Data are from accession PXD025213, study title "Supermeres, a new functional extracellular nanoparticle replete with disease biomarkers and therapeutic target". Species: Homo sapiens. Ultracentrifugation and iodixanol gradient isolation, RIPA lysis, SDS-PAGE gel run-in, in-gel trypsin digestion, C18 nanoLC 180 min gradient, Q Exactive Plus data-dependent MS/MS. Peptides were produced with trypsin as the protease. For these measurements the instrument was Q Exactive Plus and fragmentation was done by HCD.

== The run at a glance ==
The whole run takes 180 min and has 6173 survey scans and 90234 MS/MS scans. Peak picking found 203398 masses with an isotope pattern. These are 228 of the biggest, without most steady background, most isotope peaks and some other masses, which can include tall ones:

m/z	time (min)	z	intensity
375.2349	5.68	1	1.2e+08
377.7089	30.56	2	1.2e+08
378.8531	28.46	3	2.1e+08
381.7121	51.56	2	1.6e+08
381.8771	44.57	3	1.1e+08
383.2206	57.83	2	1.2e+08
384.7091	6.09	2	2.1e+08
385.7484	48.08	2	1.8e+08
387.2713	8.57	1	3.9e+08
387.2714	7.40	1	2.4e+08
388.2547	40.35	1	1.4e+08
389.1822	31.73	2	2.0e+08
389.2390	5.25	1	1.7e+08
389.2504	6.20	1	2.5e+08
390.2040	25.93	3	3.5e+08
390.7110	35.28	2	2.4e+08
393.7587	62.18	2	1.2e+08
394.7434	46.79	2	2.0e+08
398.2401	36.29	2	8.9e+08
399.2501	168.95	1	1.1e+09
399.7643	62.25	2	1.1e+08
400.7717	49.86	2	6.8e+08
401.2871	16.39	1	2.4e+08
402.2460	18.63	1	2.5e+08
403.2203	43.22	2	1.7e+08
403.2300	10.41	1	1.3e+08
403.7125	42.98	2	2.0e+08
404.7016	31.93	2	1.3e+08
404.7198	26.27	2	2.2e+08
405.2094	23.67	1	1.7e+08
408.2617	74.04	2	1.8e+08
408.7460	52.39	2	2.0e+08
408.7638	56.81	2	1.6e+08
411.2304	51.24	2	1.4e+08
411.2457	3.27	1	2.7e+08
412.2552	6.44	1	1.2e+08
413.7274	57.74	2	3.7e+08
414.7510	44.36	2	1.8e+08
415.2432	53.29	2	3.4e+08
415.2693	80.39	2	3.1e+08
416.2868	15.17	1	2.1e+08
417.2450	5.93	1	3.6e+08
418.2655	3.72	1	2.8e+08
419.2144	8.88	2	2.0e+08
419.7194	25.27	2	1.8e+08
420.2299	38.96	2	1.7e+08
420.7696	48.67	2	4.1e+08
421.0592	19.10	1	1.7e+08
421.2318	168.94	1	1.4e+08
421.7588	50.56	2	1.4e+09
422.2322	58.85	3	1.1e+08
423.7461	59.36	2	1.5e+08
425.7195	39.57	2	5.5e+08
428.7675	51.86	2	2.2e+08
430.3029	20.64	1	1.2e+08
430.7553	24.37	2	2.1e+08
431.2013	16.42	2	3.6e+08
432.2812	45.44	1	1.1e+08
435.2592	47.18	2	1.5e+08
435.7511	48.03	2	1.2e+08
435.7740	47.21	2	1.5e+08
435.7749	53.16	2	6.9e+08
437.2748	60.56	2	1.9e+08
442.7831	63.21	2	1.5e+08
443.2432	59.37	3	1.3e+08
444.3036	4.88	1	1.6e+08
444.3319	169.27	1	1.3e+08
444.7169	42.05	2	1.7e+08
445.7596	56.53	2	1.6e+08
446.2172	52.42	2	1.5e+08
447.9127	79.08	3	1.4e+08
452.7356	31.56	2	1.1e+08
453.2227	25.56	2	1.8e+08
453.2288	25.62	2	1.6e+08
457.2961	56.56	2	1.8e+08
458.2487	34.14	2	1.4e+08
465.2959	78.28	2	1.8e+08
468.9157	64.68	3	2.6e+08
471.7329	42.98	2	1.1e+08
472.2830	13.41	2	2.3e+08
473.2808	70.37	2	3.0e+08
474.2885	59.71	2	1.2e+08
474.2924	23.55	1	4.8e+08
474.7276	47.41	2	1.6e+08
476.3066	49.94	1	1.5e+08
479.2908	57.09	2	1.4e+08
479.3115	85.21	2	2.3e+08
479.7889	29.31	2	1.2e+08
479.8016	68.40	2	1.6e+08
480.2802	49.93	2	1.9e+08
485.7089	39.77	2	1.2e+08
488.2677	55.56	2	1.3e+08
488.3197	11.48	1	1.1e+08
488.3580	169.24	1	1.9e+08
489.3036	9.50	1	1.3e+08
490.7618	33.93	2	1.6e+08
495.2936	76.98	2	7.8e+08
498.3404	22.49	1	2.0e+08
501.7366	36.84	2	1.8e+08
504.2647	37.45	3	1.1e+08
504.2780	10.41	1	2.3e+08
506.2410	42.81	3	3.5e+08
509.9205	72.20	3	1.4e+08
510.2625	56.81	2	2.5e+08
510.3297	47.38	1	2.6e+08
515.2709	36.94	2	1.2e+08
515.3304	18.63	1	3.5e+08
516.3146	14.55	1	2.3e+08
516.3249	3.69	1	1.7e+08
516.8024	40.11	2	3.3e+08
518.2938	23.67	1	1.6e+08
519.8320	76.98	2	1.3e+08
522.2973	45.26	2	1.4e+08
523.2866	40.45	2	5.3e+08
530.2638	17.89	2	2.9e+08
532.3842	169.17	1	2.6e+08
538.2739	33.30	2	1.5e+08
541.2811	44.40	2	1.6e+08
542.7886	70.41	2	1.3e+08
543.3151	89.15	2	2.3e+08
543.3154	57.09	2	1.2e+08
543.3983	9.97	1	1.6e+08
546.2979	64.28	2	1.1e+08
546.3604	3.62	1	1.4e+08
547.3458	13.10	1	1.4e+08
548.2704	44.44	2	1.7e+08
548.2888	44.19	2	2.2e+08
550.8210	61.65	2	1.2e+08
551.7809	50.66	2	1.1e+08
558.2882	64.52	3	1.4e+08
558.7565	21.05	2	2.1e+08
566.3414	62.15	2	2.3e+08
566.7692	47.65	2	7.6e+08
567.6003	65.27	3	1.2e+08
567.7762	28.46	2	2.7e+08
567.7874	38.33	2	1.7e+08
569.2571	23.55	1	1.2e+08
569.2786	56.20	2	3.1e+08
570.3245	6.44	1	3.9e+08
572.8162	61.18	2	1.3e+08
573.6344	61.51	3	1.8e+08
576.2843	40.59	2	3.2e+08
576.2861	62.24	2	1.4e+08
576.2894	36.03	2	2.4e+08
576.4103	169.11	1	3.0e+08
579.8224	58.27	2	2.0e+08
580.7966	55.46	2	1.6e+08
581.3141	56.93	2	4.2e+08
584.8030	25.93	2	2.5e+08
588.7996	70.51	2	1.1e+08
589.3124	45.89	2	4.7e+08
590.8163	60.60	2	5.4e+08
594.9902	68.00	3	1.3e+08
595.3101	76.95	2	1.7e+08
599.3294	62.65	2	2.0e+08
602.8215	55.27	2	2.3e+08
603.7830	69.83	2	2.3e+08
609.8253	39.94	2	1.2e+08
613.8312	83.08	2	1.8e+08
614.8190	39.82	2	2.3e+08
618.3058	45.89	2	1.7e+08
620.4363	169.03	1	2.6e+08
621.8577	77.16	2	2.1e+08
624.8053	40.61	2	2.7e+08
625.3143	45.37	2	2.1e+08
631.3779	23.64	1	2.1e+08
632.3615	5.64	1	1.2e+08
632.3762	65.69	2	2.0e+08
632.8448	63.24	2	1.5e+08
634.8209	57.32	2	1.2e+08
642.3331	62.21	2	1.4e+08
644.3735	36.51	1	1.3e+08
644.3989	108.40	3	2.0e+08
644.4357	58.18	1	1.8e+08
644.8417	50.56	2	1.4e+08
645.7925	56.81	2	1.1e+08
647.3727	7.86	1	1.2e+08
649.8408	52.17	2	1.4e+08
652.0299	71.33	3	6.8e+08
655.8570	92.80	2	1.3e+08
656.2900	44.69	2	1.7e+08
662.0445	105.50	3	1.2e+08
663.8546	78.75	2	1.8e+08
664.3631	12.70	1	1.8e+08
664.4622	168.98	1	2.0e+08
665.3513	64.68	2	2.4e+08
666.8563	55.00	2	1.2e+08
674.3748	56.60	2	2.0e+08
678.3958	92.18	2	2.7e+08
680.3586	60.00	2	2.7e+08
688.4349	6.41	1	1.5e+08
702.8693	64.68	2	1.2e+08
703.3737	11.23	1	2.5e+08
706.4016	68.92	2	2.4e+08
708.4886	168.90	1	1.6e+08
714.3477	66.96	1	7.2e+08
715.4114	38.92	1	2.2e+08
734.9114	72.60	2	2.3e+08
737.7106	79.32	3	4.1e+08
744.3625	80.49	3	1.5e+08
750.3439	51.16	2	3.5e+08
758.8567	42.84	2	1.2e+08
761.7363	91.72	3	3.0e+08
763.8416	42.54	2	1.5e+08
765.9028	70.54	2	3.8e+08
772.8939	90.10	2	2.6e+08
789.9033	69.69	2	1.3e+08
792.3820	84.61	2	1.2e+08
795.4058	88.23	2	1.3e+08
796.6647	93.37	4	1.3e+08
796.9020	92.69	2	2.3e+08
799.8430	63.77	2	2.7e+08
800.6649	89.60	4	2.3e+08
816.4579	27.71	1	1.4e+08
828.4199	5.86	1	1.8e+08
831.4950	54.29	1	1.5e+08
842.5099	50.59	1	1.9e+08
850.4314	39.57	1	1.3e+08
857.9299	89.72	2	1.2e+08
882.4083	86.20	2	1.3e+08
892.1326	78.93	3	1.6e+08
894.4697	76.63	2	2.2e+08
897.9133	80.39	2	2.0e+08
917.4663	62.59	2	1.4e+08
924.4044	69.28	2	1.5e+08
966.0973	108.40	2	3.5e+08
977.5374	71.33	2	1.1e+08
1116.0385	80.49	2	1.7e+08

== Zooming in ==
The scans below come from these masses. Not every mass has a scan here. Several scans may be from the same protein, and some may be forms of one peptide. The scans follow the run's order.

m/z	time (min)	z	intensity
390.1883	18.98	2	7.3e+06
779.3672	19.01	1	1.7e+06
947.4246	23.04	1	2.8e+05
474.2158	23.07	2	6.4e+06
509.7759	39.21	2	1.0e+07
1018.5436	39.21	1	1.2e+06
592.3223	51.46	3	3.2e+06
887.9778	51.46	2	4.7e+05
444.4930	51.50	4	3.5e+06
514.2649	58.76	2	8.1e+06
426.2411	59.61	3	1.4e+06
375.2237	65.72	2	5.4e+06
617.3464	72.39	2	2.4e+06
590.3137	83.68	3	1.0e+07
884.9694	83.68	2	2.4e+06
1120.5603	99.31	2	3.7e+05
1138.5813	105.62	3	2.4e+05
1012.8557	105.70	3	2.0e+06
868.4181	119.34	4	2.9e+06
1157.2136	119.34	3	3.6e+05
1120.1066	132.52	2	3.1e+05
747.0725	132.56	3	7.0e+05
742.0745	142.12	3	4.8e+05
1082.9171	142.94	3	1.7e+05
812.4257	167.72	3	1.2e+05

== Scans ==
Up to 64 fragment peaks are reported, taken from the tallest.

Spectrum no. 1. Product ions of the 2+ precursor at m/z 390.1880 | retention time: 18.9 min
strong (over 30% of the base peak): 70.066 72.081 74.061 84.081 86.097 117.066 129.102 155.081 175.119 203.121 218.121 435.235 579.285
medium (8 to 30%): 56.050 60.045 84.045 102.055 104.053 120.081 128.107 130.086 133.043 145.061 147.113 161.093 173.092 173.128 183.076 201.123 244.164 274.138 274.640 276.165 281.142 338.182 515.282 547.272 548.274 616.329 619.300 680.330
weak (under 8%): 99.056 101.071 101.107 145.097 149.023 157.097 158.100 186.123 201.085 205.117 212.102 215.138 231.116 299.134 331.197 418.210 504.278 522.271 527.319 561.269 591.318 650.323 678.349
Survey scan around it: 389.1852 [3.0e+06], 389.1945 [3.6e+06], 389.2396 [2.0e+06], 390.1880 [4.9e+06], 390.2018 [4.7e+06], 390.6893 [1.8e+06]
Peptide call: EAGSPYR, probability 0.99
What each peak is: 435.235 (y3) | 579.285 (y5) | 70.066 (immonium P) | 175.119 (y1) | 183.076 (b2-H2O) | 173.092 (a2) | 102.055 (a1) | 60.045 (immonium S) | 84.045 (immonium E-H2O) | 338.182 (y2) | 281.142 (y5-H2O++) | 418.210 (y3-NH3) | 650.323 (y6) | 201.085 (b2) | 522.271 (y4)

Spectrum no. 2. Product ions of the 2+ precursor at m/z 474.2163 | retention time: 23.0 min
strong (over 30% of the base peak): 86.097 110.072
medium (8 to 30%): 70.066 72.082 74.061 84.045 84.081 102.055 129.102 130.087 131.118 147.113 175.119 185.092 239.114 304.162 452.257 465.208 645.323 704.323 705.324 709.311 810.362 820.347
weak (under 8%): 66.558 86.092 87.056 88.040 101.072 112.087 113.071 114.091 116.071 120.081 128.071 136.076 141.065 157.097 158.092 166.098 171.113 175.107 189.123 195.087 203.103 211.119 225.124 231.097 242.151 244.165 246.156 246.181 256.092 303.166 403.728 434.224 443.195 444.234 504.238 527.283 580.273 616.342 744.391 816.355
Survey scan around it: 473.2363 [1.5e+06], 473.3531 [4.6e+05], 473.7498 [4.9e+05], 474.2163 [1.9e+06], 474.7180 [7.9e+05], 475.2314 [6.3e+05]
Peptide call: HTEFEER, probability 0.99
What each peak is: 110.072 (immonium H) | 74.061 (immonium T) | 175.119 (y1) | 465.208 (p-H2O++) | 810.362 (y6) | 304.162 (y2) | 239.114 (b2) | 709.311 (y5) | 84.045 (immonium E-H2O) | 102.055 (immonium E) | 580.273 (y4) | 158.092 (y1-NH3) | 211.119 (a2) | 120.081 (immonium F) | 112.087 (immonium R-NH3)

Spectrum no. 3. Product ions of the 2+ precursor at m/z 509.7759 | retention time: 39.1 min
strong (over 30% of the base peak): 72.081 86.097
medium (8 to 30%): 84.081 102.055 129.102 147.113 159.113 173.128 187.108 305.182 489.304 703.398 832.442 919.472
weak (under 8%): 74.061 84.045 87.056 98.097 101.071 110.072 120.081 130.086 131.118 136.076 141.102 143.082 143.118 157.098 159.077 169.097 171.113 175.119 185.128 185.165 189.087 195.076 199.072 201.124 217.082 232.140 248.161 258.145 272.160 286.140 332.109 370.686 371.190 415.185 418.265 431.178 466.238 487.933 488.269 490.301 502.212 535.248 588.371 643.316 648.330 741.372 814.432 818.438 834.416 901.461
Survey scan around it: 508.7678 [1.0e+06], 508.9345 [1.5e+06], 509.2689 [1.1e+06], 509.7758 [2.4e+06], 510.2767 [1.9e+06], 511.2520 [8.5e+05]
Peptide call: VSEDVAIGTK, probability 0.99
What each peak is: 72.081 (immonium V) | 86.097 (immonium L/I) | 919.472 (y9) | 159.113 (a2) | 832.442 (y8) | 129.102 (y1-H2O) | 187.108 (b2) | 305.182 (y3) | 84.081 (immonium K-NH3) | 703.398 (y7) | 489.304 (y5) | 102.055 (immonium E) | 147.113 (y1) | 418.265 (y4) | 588.371 (y6) | 84.045 (immonium E-H2O) | 217.082 (internal SE) | 189.087 (internal SE-CO) | 130.086 (y1-NH3) | 185.128 (internal AI) | 169.097 (b2-H2O) | 74.061 (immonium T) | 332.109 (internal SED) | 415.185 (internal EDVA) | 431.178 (b4) | 901.461 (y9-H2O) | 272.160 (internal IGT) | 248.161 (y2) | 171.113 (internal VA) | 159.077 (internal GT) | 199.072 (internal SE-H2O) | 143.118 (internal VA-CO) | 814.432 (y8-H2O) | 286.140 (internal DVA)

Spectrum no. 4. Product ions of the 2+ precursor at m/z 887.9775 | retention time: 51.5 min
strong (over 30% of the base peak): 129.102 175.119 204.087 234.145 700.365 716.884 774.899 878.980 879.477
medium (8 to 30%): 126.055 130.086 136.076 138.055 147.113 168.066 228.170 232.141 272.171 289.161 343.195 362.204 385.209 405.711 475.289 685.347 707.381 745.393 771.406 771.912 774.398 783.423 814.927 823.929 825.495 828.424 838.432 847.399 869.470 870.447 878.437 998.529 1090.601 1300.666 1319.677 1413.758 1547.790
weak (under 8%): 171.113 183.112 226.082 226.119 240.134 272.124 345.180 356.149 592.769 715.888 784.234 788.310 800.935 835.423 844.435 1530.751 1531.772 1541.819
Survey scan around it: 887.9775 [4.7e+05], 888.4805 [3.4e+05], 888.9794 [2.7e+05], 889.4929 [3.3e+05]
Peptide call: VKDINDNRPTFLQSK, probability 0.99
What each peak is: 129.102 (y1-H2O) | 879.477 (p-NH3++) | 234.145 (y2) | 716.884 (y12++) | 878.980 (p-H2O++) | 774.899 (y13++ isotope) | 774.398 (y13++) | 771.912 (b13++ isotope) | 343.195 (b3) | 1090.601 (y9) | 1319.677 (y11) | 814.927 (b14++) | 362.204 (y3) | 771.406 (b13++) | 685.347 (b6) | 147.113 (y1) | 1413.758 (b12) | 838.432 (y14++) | 228.170 (b2) | 1547.790 (y13) | 707.381 (b12++) | 475.289 (y4) | 130.086 (y1-NH3) | 1300.666 (b11) | 1541.819 (b13) | 345.180 (y3-NH3) | 1530.751 (y13-NH3)

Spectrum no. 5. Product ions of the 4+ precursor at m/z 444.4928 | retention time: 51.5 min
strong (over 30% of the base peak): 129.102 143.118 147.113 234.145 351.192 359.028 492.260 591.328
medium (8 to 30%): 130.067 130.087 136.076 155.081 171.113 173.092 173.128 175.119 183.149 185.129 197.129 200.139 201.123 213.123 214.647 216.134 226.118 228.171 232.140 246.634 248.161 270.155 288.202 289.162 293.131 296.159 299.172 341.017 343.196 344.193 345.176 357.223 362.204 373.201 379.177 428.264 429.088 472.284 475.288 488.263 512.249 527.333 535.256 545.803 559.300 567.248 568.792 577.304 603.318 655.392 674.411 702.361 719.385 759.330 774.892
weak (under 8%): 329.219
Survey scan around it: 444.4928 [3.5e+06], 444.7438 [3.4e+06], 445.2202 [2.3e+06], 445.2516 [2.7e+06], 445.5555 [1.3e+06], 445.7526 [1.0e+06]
The same neutral mass as scan 4, in a different charge state and at about the same time. The peaks in common include scan 4's b2, b3, y1, y2, y3 and y4.
Peptide call: VKDINDNRPTFLQSK, probability 0.99
What each peak is: 129.102 (y1-H2O) | 234.145 (y2) | 147.113 (y1) | 345.176 (y3-NH3) | 545.803 (y9++) | 130.087 (y1-NH3) | 603.318 (y10++) | 344.193 (y3-H2O) | 173.092 (y3-NH3++) | 362.204 (y3) | 475.288 (y4) | 559.300 (y14+++) | 228.171 (b2) | 568.792 (b10-NH3++) | 343.196 (b3) | 216.134 (y2-H2O) | 577.304 (b10++)

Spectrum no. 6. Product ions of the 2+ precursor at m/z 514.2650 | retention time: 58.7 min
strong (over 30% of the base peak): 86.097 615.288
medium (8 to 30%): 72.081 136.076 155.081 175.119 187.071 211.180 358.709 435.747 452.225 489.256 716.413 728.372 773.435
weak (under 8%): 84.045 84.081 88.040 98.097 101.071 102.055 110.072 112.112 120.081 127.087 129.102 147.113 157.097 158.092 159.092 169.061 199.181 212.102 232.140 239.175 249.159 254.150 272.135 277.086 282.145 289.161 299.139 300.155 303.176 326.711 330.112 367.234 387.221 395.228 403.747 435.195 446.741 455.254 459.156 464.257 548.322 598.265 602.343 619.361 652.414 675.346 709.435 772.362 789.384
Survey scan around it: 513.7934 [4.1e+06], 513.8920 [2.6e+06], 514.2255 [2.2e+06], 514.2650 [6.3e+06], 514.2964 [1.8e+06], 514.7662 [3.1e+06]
Peptide call: EGLLYYNR, probability 0.99
What each peak is: 86.097 (immonium L/I) | 615.288 (y4) | 452.225 (y3) | 728.372 (y5) | 175.119 (y1) | 187.071 (b2) | 136.076 (immonium Y) | 102.055 (a1) | 300.155 (b3) | 84.045 (immonium E-H2O) | 169.061 (b2-H2O) | 289.161 (y2) | 272.135 (y2-NH3) | 158.092 (y1-NH3) | 282.145 (b3-H2O) | 598.265 (y4-NH3) | 435.195 (y3-NH3) | 395.228 (b4-H2O)
Likely co-fragmented peptide: VGPGPALM[Oxidation]LR, charge 2, m/z 513.79; its peaks: 157.097 (b2) | 254.150 (b3) | 548.322 (y4) | 619.361 (y5) | 716.413 (y6) | 773.435 (y7)

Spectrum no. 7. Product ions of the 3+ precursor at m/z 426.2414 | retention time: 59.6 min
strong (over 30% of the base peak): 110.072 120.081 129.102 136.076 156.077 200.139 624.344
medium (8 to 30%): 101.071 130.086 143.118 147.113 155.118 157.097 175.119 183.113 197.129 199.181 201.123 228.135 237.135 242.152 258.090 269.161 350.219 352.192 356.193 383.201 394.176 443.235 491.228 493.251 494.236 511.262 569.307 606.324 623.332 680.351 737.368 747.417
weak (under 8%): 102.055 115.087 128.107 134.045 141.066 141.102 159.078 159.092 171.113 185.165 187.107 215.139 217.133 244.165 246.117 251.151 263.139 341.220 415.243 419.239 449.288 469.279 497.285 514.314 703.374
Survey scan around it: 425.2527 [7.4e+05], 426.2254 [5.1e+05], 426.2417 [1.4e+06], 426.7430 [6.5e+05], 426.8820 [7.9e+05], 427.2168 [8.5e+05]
Peptide call: LEIPISGEPPPK, probability 0.90
What each peak is: 129.102 (y1-H2O) | 624.344 (y6) | 356.193 (y7++) | 147.113 (y1) | 130.086 (y1-NH3) | 606.324 (y6-H2O) | 244.165 (y2) | 102.055 (immonium E) | 341.220 (y3) | 215.139 (a2) | 171.113 (y3++)

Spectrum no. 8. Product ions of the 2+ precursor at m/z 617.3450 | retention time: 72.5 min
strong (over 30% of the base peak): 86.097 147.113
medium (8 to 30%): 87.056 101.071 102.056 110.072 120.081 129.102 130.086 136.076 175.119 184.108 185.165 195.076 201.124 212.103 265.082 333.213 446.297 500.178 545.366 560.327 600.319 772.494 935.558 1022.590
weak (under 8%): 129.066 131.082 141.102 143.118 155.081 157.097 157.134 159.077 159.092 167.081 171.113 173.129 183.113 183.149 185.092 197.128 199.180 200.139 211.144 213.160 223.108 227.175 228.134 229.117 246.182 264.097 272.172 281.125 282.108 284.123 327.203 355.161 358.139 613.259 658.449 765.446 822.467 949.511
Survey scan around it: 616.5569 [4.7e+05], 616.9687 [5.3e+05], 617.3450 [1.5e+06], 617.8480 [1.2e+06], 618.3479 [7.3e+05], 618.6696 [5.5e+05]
Peptide call: NPSYNLVISVK, probability 0.99
What each peak is: 86.097 (immonium L/I) | 147.113 (y1) | 129.102 (y1-H2O) | 136.076 (immonium Y) | 446.297 (y4) | 333.213 (y3) | 212.103 (b2) | 935.558 (y8) | 545.366 (y5) | 560.327 (y10++) | 1022.590 (y9) | 772.494 (y7) | 201.124 (internal IS) | 130.086 (y1-NH3) | 195.076 (b2-NH3) | 185.165 (internal LV-CO) | 87.056 (a1) | 184.108 (a2) | 281.125 (b3-H2O) | 185.092 (internal PS) | 658.449 (y6) | 173.129 (internal IS-CO) | 246.182 (y2) | 213.160 (internal LV) | 228.134 (internal NL) | 157.097 (internal PS-CO) | 282.108 (b3-NH3) | 183.113 (internal IS-H2O) | 167.081 (internal PS-H2O) | 327.203 (internal NLV) | 200.139 (internal NL-CO)

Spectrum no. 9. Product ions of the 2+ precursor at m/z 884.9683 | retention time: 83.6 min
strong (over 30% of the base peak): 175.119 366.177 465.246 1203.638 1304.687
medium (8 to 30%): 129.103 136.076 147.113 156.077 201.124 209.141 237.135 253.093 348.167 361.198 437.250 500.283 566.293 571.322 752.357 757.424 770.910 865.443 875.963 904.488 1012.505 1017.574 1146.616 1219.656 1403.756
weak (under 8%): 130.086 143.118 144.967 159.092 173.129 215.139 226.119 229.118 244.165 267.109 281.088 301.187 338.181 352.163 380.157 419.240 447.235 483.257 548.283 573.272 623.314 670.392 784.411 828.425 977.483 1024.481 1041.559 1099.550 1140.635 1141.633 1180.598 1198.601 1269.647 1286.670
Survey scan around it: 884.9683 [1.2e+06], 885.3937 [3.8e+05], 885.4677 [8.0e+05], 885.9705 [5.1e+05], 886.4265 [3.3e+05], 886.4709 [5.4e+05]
Peptide call: IDHVTGEIFSVAPLDR, probability 0.99
What each peak is: 1304.687 (y12) | 366.177 (b3) | 1203.638 (y11) | 175.119 (y1) | 465.246 (b4) | 904.488 (y8) | 1403.756 (y13) | 500.283 (y4) | 770.910 (y14++) | 1017.574 (y9) | 752.357 (b7) | 237.135 (internal HV) | 571.322 (y5) | 437.250 (a4) | 757.424 (y7) | 348.167 (b3-H2O) | 875.963 (p-H2O++) | 865.443 (b8) | 566.293 (b5) | 253.093 (internal DH) | 209.141 (internal HV-CO) | 201.124 (a2) | 1146.616 (y10) | 1012.505 (b9) | 548.283 (b5-H2O) | 670.392 (y6) | 338.181 (a3) | 483.257 (y4-NH3) | 352.163 (internal DHV) | 447.235 (b4-H2O) | 1269.647 (b12) | 828.425 (y15++) | 1180.598 (b11-H2O) | 229.118 (b2) | 623.314 (b6) | 1286.670 (y12-H2O) | 1198.601 (b11) | 1099.550 (b10)

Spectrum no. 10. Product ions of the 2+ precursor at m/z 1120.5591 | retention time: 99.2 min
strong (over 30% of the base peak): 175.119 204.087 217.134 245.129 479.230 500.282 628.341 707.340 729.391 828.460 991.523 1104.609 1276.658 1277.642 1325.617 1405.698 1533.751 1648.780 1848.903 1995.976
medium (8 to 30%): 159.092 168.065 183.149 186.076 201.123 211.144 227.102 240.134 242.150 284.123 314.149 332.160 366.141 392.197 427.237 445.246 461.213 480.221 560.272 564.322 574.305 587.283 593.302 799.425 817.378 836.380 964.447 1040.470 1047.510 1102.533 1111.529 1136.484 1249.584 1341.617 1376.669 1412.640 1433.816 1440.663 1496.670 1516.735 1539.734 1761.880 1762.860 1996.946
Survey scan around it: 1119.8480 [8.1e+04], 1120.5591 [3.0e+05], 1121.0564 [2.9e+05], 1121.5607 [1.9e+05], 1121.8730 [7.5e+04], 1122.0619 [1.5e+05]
Peptide call: FPFSIDQEGDIYVTQPLDR, probability 0.99
What each peak is: 1648.780 (y14) | 500.282 (y4) | 175.119 (y1) | 245.129 (b2) | 1276.658 (y11) | 217.134 (a2) | 729.391 (y6) | 991.523 (y8) | 1405.698 (y12) | 1848.903 (y16) | 1533.751 (y13) | 828.460 (y7) | 707.340 (b6) | 1995.976 (y17) | 628.341 (y5) | 1104.609 (y9) | 479.230 (b4) | 461.213 (b4-H2O) | 392.197 (b3) | 332.160 (internal PFS) | 1761.880 (y15) | 574.305 (b5-H2O) | 1136.484 (b10) | 1111.529 (p-H2O++) | 1516.735 (y13-NH3) | 314.149 (internal PFS-H2O) | 560.272 (internal PFSID) | 1249.584 (b11) | 964.447 (b8) | 817.378 (b7-H2O) | 183.149 (internal PL-CO) | 201.123 (internal SI) | 445.246 (internal PFSI) | 211.144 (internal PL) | 1412.640 (b12)

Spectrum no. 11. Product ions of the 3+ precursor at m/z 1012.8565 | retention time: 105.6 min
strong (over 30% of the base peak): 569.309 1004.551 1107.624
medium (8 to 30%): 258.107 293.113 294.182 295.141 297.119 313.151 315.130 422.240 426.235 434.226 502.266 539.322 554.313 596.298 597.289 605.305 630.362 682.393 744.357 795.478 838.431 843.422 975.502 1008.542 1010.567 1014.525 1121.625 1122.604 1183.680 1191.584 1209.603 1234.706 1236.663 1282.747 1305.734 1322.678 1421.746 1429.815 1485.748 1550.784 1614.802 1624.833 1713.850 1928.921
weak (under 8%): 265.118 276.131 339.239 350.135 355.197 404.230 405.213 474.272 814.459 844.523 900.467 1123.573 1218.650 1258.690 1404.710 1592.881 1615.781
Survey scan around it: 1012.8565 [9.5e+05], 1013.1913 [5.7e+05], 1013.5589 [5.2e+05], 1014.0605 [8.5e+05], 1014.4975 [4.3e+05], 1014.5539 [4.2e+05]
Peptide call: FSGPLKPM[Oxidation]TFSIYEGQEPSQIIFQFK at M+1, probability 0.99
What each peak is: 1107.624 (y9) | 569.309 (y4) | 682.393 (y5) | 1421.746 (y12) | 1322.678 (b12) | 294.182 (y2) | 1236.663 (y10) | 554.313 (y9++) | 596.298 (b11-H2O++) | 630.362 (b6) | 293.113 (internal YE) | 426.235 (internal PSQI) | 1209.603 (b11) | 313.151 (internal PSQ) | 422.240 (y3) | 1550.784 (y13) | 315.130 (internal EGQ) | 795.478 (y6) | 1191.584 (b11-H2O) | 1010.567 (y8) | 605.305 (b11++) | 539.322 (internal PSQII) | 1485.748 (b13) | 975.502 (b9) | 1928.921 (b17) | 295.141 (internal PSQ-H2O) | 258.107 (internal QE) | 1614.802 (b14) | 297.119 (internal EGQ-H2O) | 502.266 (b5) | 1713.850 (y14) | 404.230 (y3-H2O) | 339.239 (internal PLK) | 350.135 (internal YEG) | 355.197 (internal SGPL) | 265.118 (internal YE-CO) | 1218.650 (y10-H2O) | 1404.710 (y12-NH3) | 1258.690 (b12-CH4SO) | 474.272 (a5) | 405.213 (y3-NH3)

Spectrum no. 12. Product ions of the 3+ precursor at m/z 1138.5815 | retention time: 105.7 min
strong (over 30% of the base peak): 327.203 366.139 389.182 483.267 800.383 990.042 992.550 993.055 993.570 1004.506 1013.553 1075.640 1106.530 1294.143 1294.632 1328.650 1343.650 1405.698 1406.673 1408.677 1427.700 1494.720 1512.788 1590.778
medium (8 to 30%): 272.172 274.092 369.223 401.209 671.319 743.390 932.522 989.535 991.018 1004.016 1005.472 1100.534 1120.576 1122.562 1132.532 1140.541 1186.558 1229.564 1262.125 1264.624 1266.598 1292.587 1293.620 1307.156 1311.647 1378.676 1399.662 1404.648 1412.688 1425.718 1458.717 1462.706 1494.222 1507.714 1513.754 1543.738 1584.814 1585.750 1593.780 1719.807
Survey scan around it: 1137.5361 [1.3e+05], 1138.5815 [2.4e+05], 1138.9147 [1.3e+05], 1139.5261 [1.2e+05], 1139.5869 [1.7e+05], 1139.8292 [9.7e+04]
Peptide call: VQVVATEVGGSSLSSVSEFHLILM[Oxidation]DVNDNPPR at M+1, probability 0.90
What each peak is: 327.203 (b3) | 483.267 (y4) | 1294.143 (y24++) | 1494.720 (y28++ isotope) | 1343.650 (y25++) | 369.223 (y3) | 1186.558 (y10) | 1399.662 (y26-NH3++) | 1458.717 (y27++) | 1543.738 (y29++) | 1513.754 (b29-H2O++) | 1494.222 (y28++) | 1262.125 (y24-CH4SO++) | 272.172 (y2)

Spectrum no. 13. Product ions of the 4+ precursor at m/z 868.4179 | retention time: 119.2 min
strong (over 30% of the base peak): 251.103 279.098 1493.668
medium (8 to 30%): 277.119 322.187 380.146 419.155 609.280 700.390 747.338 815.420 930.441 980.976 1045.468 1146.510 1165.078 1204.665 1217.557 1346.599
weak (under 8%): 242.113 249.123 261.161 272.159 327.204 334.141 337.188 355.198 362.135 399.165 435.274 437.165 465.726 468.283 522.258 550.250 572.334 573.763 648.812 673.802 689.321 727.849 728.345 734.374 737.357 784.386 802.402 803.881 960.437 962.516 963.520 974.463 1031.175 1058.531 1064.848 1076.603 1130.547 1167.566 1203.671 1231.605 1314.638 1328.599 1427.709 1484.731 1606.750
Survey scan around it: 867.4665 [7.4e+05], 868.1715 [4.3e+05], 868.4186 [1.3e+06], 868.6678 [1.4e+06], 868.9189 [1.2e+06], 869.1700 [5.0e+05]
Peptide call: DYTGLFFC[Carbamidomethyl]HPLSAPGSLIFEATDDDQHLFR at M+1, probability 0.99
What each peak is: 251.103 (a2) | 1493.668 (y12) | 279.098 (b2) | 1217.557 (y10) | 1146.510 (y9) | 1346.599 (y11) | 1045.468 (y8) | 747.338 (y12++) | 419.155 (b4-H2O) | 322.187 (y2) | 700.390 (y5) | 930.441 (y7) | 980.976 (y17++) | 380.146 (b3) | 609.280 (y10++) | 277.119 (internal FE) | 815.420 (y6) | 1165.078 (y21++) | 355.198 (internal PGSL) | 1606.750 (b14) | 435.274 (y3) | 242.113 (internal PGS) | 572.334 (y4) | 362.135 (b3-H2O) | 522.258 (a5) | 573.763 (y9++) | 1328.599 (y11-H2O) | 550.250 (b5) | 437.165 (b4) | 673.802 (y11++) | 272.159 (internal TGL) | 468.283 (internal PGSLI) | 803.881 (b14++) | 261.161 (internal LF) | 249.123 (internal FE-CO) | 465.726 (y7++)

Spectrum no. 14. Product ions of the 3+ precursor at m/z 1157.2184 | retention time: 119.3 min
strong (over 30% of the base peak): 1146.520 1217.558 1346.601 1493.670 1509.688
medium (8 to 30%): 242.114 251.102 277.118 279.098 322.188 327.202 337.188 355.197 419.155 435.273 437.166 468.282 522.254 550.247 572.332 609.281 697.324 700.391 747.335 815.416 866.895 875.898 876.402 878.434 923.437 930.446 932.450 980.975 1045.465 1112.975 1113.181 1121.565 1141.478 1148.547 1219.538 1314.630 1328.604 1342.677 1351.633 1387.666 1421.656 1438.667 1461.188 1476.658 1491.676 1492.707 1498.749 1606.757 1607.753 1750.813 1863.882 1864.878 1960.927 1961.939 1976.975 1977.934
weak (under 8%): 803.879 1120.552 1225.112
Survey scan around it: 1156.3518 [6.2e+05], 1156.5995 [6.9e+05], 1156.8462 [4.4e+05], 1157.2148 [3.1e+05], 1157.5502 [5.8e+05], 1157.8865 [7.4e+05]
Peptide call: DYTGLFFC[Carbamidomethyl]HPLSAPGSLIFEATDDDQHLFR, probability 0.99
What each peak is: 1493.670 (y12) | 1146.520 (y9) | 1217.558 (y10) | 1346.601 (y11) | 1509.688 (b13) | 1045.465 (y8) | 930.446 (y7) | 700.391 (y5) | 251.102 (a2) | 322.188 (y2) | 1607.753 (b14 isotope) | 815.416 (y6) | 1864.878 (b17 isotope) | 1606.757 (b14) | 747.335 (y12++) | 242.114 (internal PGS) | 1491.676 (b13-H2O) | 980.975 (y17++) | 435.273 (y3) | 1863.882 (b17) | 923.437 (b17-H2O++) | 279.098 (b2) | 550.247 (b5) | 355.197 (internal PGSL) | 1961.939 (y17 isotope) | 419.155 (b4-H2O) | 1141.478 (b9) | 437.166 (b4) | 1976.975 (b18) | 932.450 (b17++) | 572.332 (y4) | 697.324 (b6) | 1328.604 (y11-H2O) | 866.895 (b16-H2O++) | 1438.667 (b12) | 1476.658 (y12-NH3) | 876.402 (b16++ isotope) | 1960.927 (y17) | 277.118 (internal FE) | 468.282 (internal PGSLI) | 1750.813 (b16) | 1351.633 (b11) | 522.254 (a5) | 875.898 (b16++) | 609.281 (y10++) | 803.879 (b14++) | 1225.112 (y22-NH3++)

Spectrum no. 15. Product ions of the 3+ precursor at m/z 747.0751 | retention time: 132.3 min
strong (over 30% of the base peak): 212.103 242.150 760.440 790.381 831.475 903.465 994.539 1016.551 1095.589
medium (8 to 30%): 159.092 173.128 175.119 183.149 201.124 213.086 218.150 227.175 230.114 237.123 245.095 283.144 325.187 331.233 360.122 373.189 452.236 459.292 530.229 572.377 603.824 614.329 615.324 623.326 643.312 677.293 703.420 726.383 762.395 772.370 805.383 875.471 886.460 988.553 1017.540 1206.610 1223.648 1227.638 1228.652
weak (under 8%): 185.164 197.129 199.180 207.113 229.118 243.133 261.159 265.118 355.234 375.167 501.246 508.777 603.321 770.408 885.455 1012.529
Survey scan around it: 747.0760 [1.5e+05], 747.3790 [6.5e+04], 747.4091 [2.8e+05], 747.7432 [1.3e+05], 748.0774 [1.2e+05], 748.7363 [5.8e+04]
Peptide call: LPM[Oxidation]DGLFLIQTYAGMLQLAK, probability 0.90
What each peak is: 903.465 (b8) | 831.475 (y8) | 760.440 (y7) | 790.381 (b7) | 1095.589 (y10) | 212.103 (internal QT-H2O) | 994.539 (y9) | 242.150 (internal IQ) | 1016.551 (b9) | 643.312 (b6) | 331.233 (y3) | 237.123 (internal TY-CO) | 875.471 (a8) | 360.122 (internal PM[Oxidation]D) | 459.292 (y4) | 677.293 (internal PM[Oxidation]DGLF) | 572.377 (y5) | 218.150 (y2) | 772.370 (b7-H2O) | 530.229 (b5) | 201.124 (y2-NH3) | 1223.648 (y11) | 1228.652 (b11-H2O isotope) | 230.114 (internal QT) | 1206.610 (y11-NH3) | 245.095 (internal PM[Oxidation]) | 373.189 (internal MLQ) | 1227.638 (b11-H2O) | 183.149 (a2) | 988.553 (a9) | 726.383 (b7-CH4SO) | 227.175 (internal LI) | 703.420 (y6) | 265.118 (internal TY) | 261.159 (internal LF) | 199.180 (internal LI-CO) | 885.455 (b8-H2O) | 355.234 (internal LIQ) | 603.321 (y11-H2O++)

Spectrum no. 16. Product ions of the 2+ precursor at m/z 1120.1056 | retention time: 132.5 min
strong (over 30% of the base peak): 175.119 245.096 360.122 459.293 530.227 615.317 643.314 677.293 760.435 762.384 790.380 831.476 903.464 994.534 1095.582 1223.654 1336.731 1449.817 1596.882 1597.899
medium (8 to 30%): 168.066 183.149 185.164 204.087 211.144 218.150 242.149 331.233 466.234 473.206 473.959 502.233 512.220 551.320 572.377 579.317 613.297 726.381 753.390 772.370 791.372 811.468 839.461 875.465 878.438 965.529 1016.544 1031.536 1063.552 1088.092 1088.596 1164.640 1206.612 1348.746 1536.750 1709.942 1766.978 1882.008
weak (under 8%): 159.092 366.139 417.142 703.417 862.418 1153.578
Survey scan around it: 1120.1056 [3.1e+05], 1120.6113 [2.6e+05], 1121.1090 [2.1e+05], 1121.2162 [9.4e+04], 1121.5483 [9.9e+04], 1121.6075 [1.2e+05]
The same neutral mass as scan 15, at another charge and at about the same time. Recurring here: that scan's y4, y5, y6, y7, y8, y9, y10 and y11.
Peptide call: LPM[Oxidation]DGLFLIQTYAGMLQLAK, probability 0.99
What each peak is: 1223.654 (y11) | 1336.731 (y12) | 1449.817 (y13) | 1597.899 (y14 isotope) | 790.380 (b7) | 1596.882 (y14) | 903.464 (b8) | 762.384 (a7) | 1095.582 (y10) | 360.122 (internal PM[Oxidation]D) | 530.227 (b5) | 831.476 (y8) | 760.435 (y7) | 643.314 (b6) | 615.317 (a6) | 994.534 (y9) | 459.293 (y4) | 245.096 (internal PM[Oxidation]) | 677.293 (internal PM[Oxidation]DGLF) | 572.377 (y5) | 242.149 (internal IQ) | 726.381 (b7-CH4SO) | 839.461 (b8-CH4SO) | 183.149 (a2) | 218.150 (y2) | 1206.612 (y11-NH3) | 331.233 (y3) | 1063.552 (y19++) | 502.233 (a5) | 1882.008 (y17) | 875.465 (a8) | 1016.544 (b9) | 211.144 (b2) | 473.206 (b4) | 1766.978 (y16) | 1709.942 (y15) | 772.370 (b7-H2O) | 579.317 (b6-CH4SO) | 512.220 (b5-H2O) | 1088.092 (p-CH4SO++) | 417.142 (internal PM[Oxidation]DG) | 703.417 (y6)

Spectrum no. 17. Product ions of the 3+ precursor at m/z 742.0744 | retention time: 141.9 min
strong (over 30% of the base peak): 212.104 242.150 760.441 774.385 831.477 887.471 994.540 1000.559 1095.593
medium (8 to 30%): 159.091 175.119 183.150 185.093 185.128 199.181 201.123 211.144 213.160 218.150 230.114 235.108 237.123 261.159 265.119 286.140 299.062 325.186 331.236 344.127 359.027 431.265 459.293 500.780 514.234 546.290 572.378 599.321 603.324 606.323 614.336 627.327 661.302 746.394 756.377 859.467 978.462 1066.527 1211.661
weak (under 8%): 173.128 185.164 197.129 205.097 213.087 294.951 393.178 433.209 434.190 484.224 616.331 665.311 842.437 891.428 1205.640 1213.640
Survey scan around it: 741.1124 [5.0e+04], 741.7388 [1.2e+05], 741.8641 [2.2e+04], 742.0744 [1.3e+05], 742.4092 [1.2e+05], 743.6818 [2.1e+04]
Peptide call: LPMDGLFLIQTYAGMLQLAK at M+1, probability 0.99
What each peak is: 831.477 (y8) | 760.441 (y7) | 887.471 (b8) | 774.385 (b7) | 994.540 (y9) | 242.150 (internal IQ) | 1095.593 (y10) | 1000.559 (b9) | 212.104 (internal QT-H2O) | 459.293 (y4) | 661.302 (internal PMDGLF) | 237.123 (internal TY-CO) | 431.265 (internal GLFL) | 218.150 (y2) | 514.234 (b5) | 572.378 (y5) | 344.127 (internal PMD) | 331.236 (y3) | 261.159 (internal LF) | 1211.661 (b11-H2O) | 603.324 (y11-H2O++) | 201.123 (y2-NH3) | 185.128 (internal LA) | 230.114 (internal QT) | 183.150 (a2) | 746.394 (a7) | 235.108 (internal YA) | 756.377 (b7-H2O) | 286.140 (internal DGL) | 265.119 (internal TY) | 211.144 (b2) | 393.178 (internal QTY) | 433.209 (internal DGLF) | 1205.640 (y11-H2O)

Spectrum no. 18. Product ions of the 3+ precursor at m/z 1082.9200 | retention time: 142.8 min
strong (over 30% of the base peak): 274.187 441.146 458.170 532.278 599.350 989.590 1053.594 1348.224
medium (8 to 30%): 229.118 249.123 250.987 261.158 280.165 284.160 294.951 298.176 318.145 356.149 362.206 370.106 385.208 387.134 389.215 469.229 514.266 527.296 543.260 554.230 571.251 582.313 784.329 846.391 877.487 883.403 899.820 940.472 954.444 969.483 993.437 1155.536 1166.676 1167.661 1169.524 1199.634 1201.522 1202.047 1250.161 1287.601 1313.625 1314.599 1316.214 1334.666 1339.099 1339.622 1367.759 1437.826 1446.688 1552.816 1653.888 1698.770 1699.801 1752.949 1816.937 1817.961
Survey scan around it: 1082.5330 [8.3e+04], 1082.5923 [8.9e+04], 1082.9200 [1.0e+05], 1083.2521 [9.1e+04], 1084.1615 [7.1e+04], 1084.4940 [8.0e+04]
Peptide call: TIFTSPVTPEELLYTDATVIPHLM[Oxidation]ALLSR at M+2, probability 0.90
What each peak is: 1053.594 (y9) | 532.278 (b5-H2O) | 989.590 (y9-CH4SO) | 1348.224 (y24++) | 1199.634 (y21++) | 284.160 (internal SPV) | 582.313 (internal PEELL) | 385.208 (internal TSPV) | 298.176 (internal PVT) | 1816.937 (y16) | 1316.214 (y24-CH4SO++) | 1166.676 (y10) | 362.206 (b3) | 469.229 (internal PEEL) | 527.296 (y9++) | 1437.826 (y13) | 1250.161 (y22++) | 1653.888 (y15) | 1334.666 (b24-H2O++) | 280.165 (internal PVT-H2O)

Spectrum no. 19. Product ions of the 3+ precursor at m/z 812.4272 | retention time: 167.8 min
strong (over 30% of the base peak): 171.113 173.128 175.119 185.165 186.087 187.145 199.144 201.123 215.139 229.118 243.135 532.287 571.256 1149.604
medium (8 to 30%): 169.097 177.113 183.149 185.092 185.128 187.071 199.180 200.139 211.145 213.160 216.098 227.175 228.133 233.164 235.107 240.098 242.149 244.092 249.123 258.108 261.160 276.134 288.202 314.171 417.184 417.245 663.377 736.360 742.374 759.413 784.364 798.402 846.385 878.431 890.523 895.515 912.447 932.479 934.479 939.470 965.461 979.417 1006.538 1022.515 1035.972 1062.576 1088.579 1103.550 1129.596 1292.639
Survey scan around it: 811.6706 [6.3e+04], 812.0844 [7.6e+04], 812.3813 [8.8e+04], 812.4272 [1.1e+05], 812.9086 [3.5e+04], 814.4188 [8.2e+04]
Peptide call: ANPPAVTFELTGETDNIFVIER at M+2, probability 0.70; other, probability 0.30
What each peak is: 175.119 (y1) | 532.287 (b6-H2O) | 186.087 (b2) | 1022.515 (b10-H2O) | 663.377 (y5) | 1292.639 (y11) | 417.245 (y3) | 890.523 (y7) | 798.402 (b8) | 1088.579 (y9-H2O)

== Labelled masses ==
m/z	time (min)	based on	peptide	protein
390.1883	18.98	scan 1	EAGSPYR	CDH17
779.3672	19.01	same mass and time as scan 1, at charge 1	EAGSPYR	CDH17
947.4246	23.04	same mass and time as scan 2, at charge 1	HTEFEER	CDH17
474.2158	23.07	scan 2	HTEFEER	CDH17
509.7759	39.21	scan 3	VSEDVAIGTK	CDH17
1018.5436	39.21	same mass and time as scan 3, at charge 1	VSEDVAIGTK	CDH17
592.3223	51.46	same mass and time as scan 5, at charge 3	VKDINDNRPTFLQSK	CDH17
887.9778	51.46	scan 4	VKDINDNRPTFLQSK	CDH17
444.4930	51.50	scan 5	VKDINDNRPTFLQSK	CDH17
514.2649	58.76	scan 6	EGLLYYNR	CDH17
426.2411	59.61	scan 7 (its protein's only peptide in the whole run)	LEIPISGEPPPK	MYBPC1 (rests on one peptide)
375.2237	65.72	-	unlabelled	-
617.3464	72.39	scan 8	NPSYNLVISVK	CDH17
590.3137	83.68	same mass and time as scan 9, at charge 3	IDHVTGEIFSVAPLDR	CDH17
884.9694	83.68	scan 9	IDHVTGEIFSVAPLDR	CDH17
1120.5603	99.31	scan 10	FPFSIDQEGDIYVTQPLDR	CDH17
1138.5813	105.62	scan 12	VQVVATEVGGSSLSSVSEFHLILM[Oxidation]DVNDNPPR at M+1	CDH17
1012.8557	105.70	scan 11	FSGPLKPM[Oxidation]TFSIYEGQEPSQIIFQFK at M+1	CDH17
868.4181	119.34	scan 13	DYTGLFFC[Carbamidomethyl]HPLSAPGSLIFEATDDDQHLFR at M+1	CDH17
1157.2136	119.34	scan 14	DYTGLFFC[Carbamidomethyl]HPLSAPGSLIFEATDDDQHLFR	CDH17
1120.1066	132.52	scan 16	LPM[Oxidation]DGLFLIQTYAGMLQLAK	CDH17
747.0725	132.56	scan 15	LPM[Oxidation]DGLFLIQTYAGMLQLAK	CDH17
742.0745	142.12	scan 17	LPMDGLFLIQTYAGMLQLAK at M+1	CDH17
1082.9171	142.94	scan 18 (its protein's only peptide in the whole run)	TIFTSPVTPEELLYTDATVIPHLM[Oxidation]ALLSR at M+2	ARMC8 (rests on one peptide)
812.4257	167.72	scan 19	ANPPAVTFELTGETDNIFVIER at M+2 (uncertain)	CDH17, if the peptide is right

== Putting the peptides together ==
- Scans 1, 2, 3, 4, 5, 6, 8, 9, 10, 11, 12, 13, 14, 15, 16 and 17: 12 peptides of Cadherin-17 (CDH17, Q12864). These scans cover residues 27-52, 75-82, 116-130, 204-214, 282-300, 388-407, 575-584, 612-666, 670-699 and 732-738 of its 832 residues. Scan 19 may belong here too.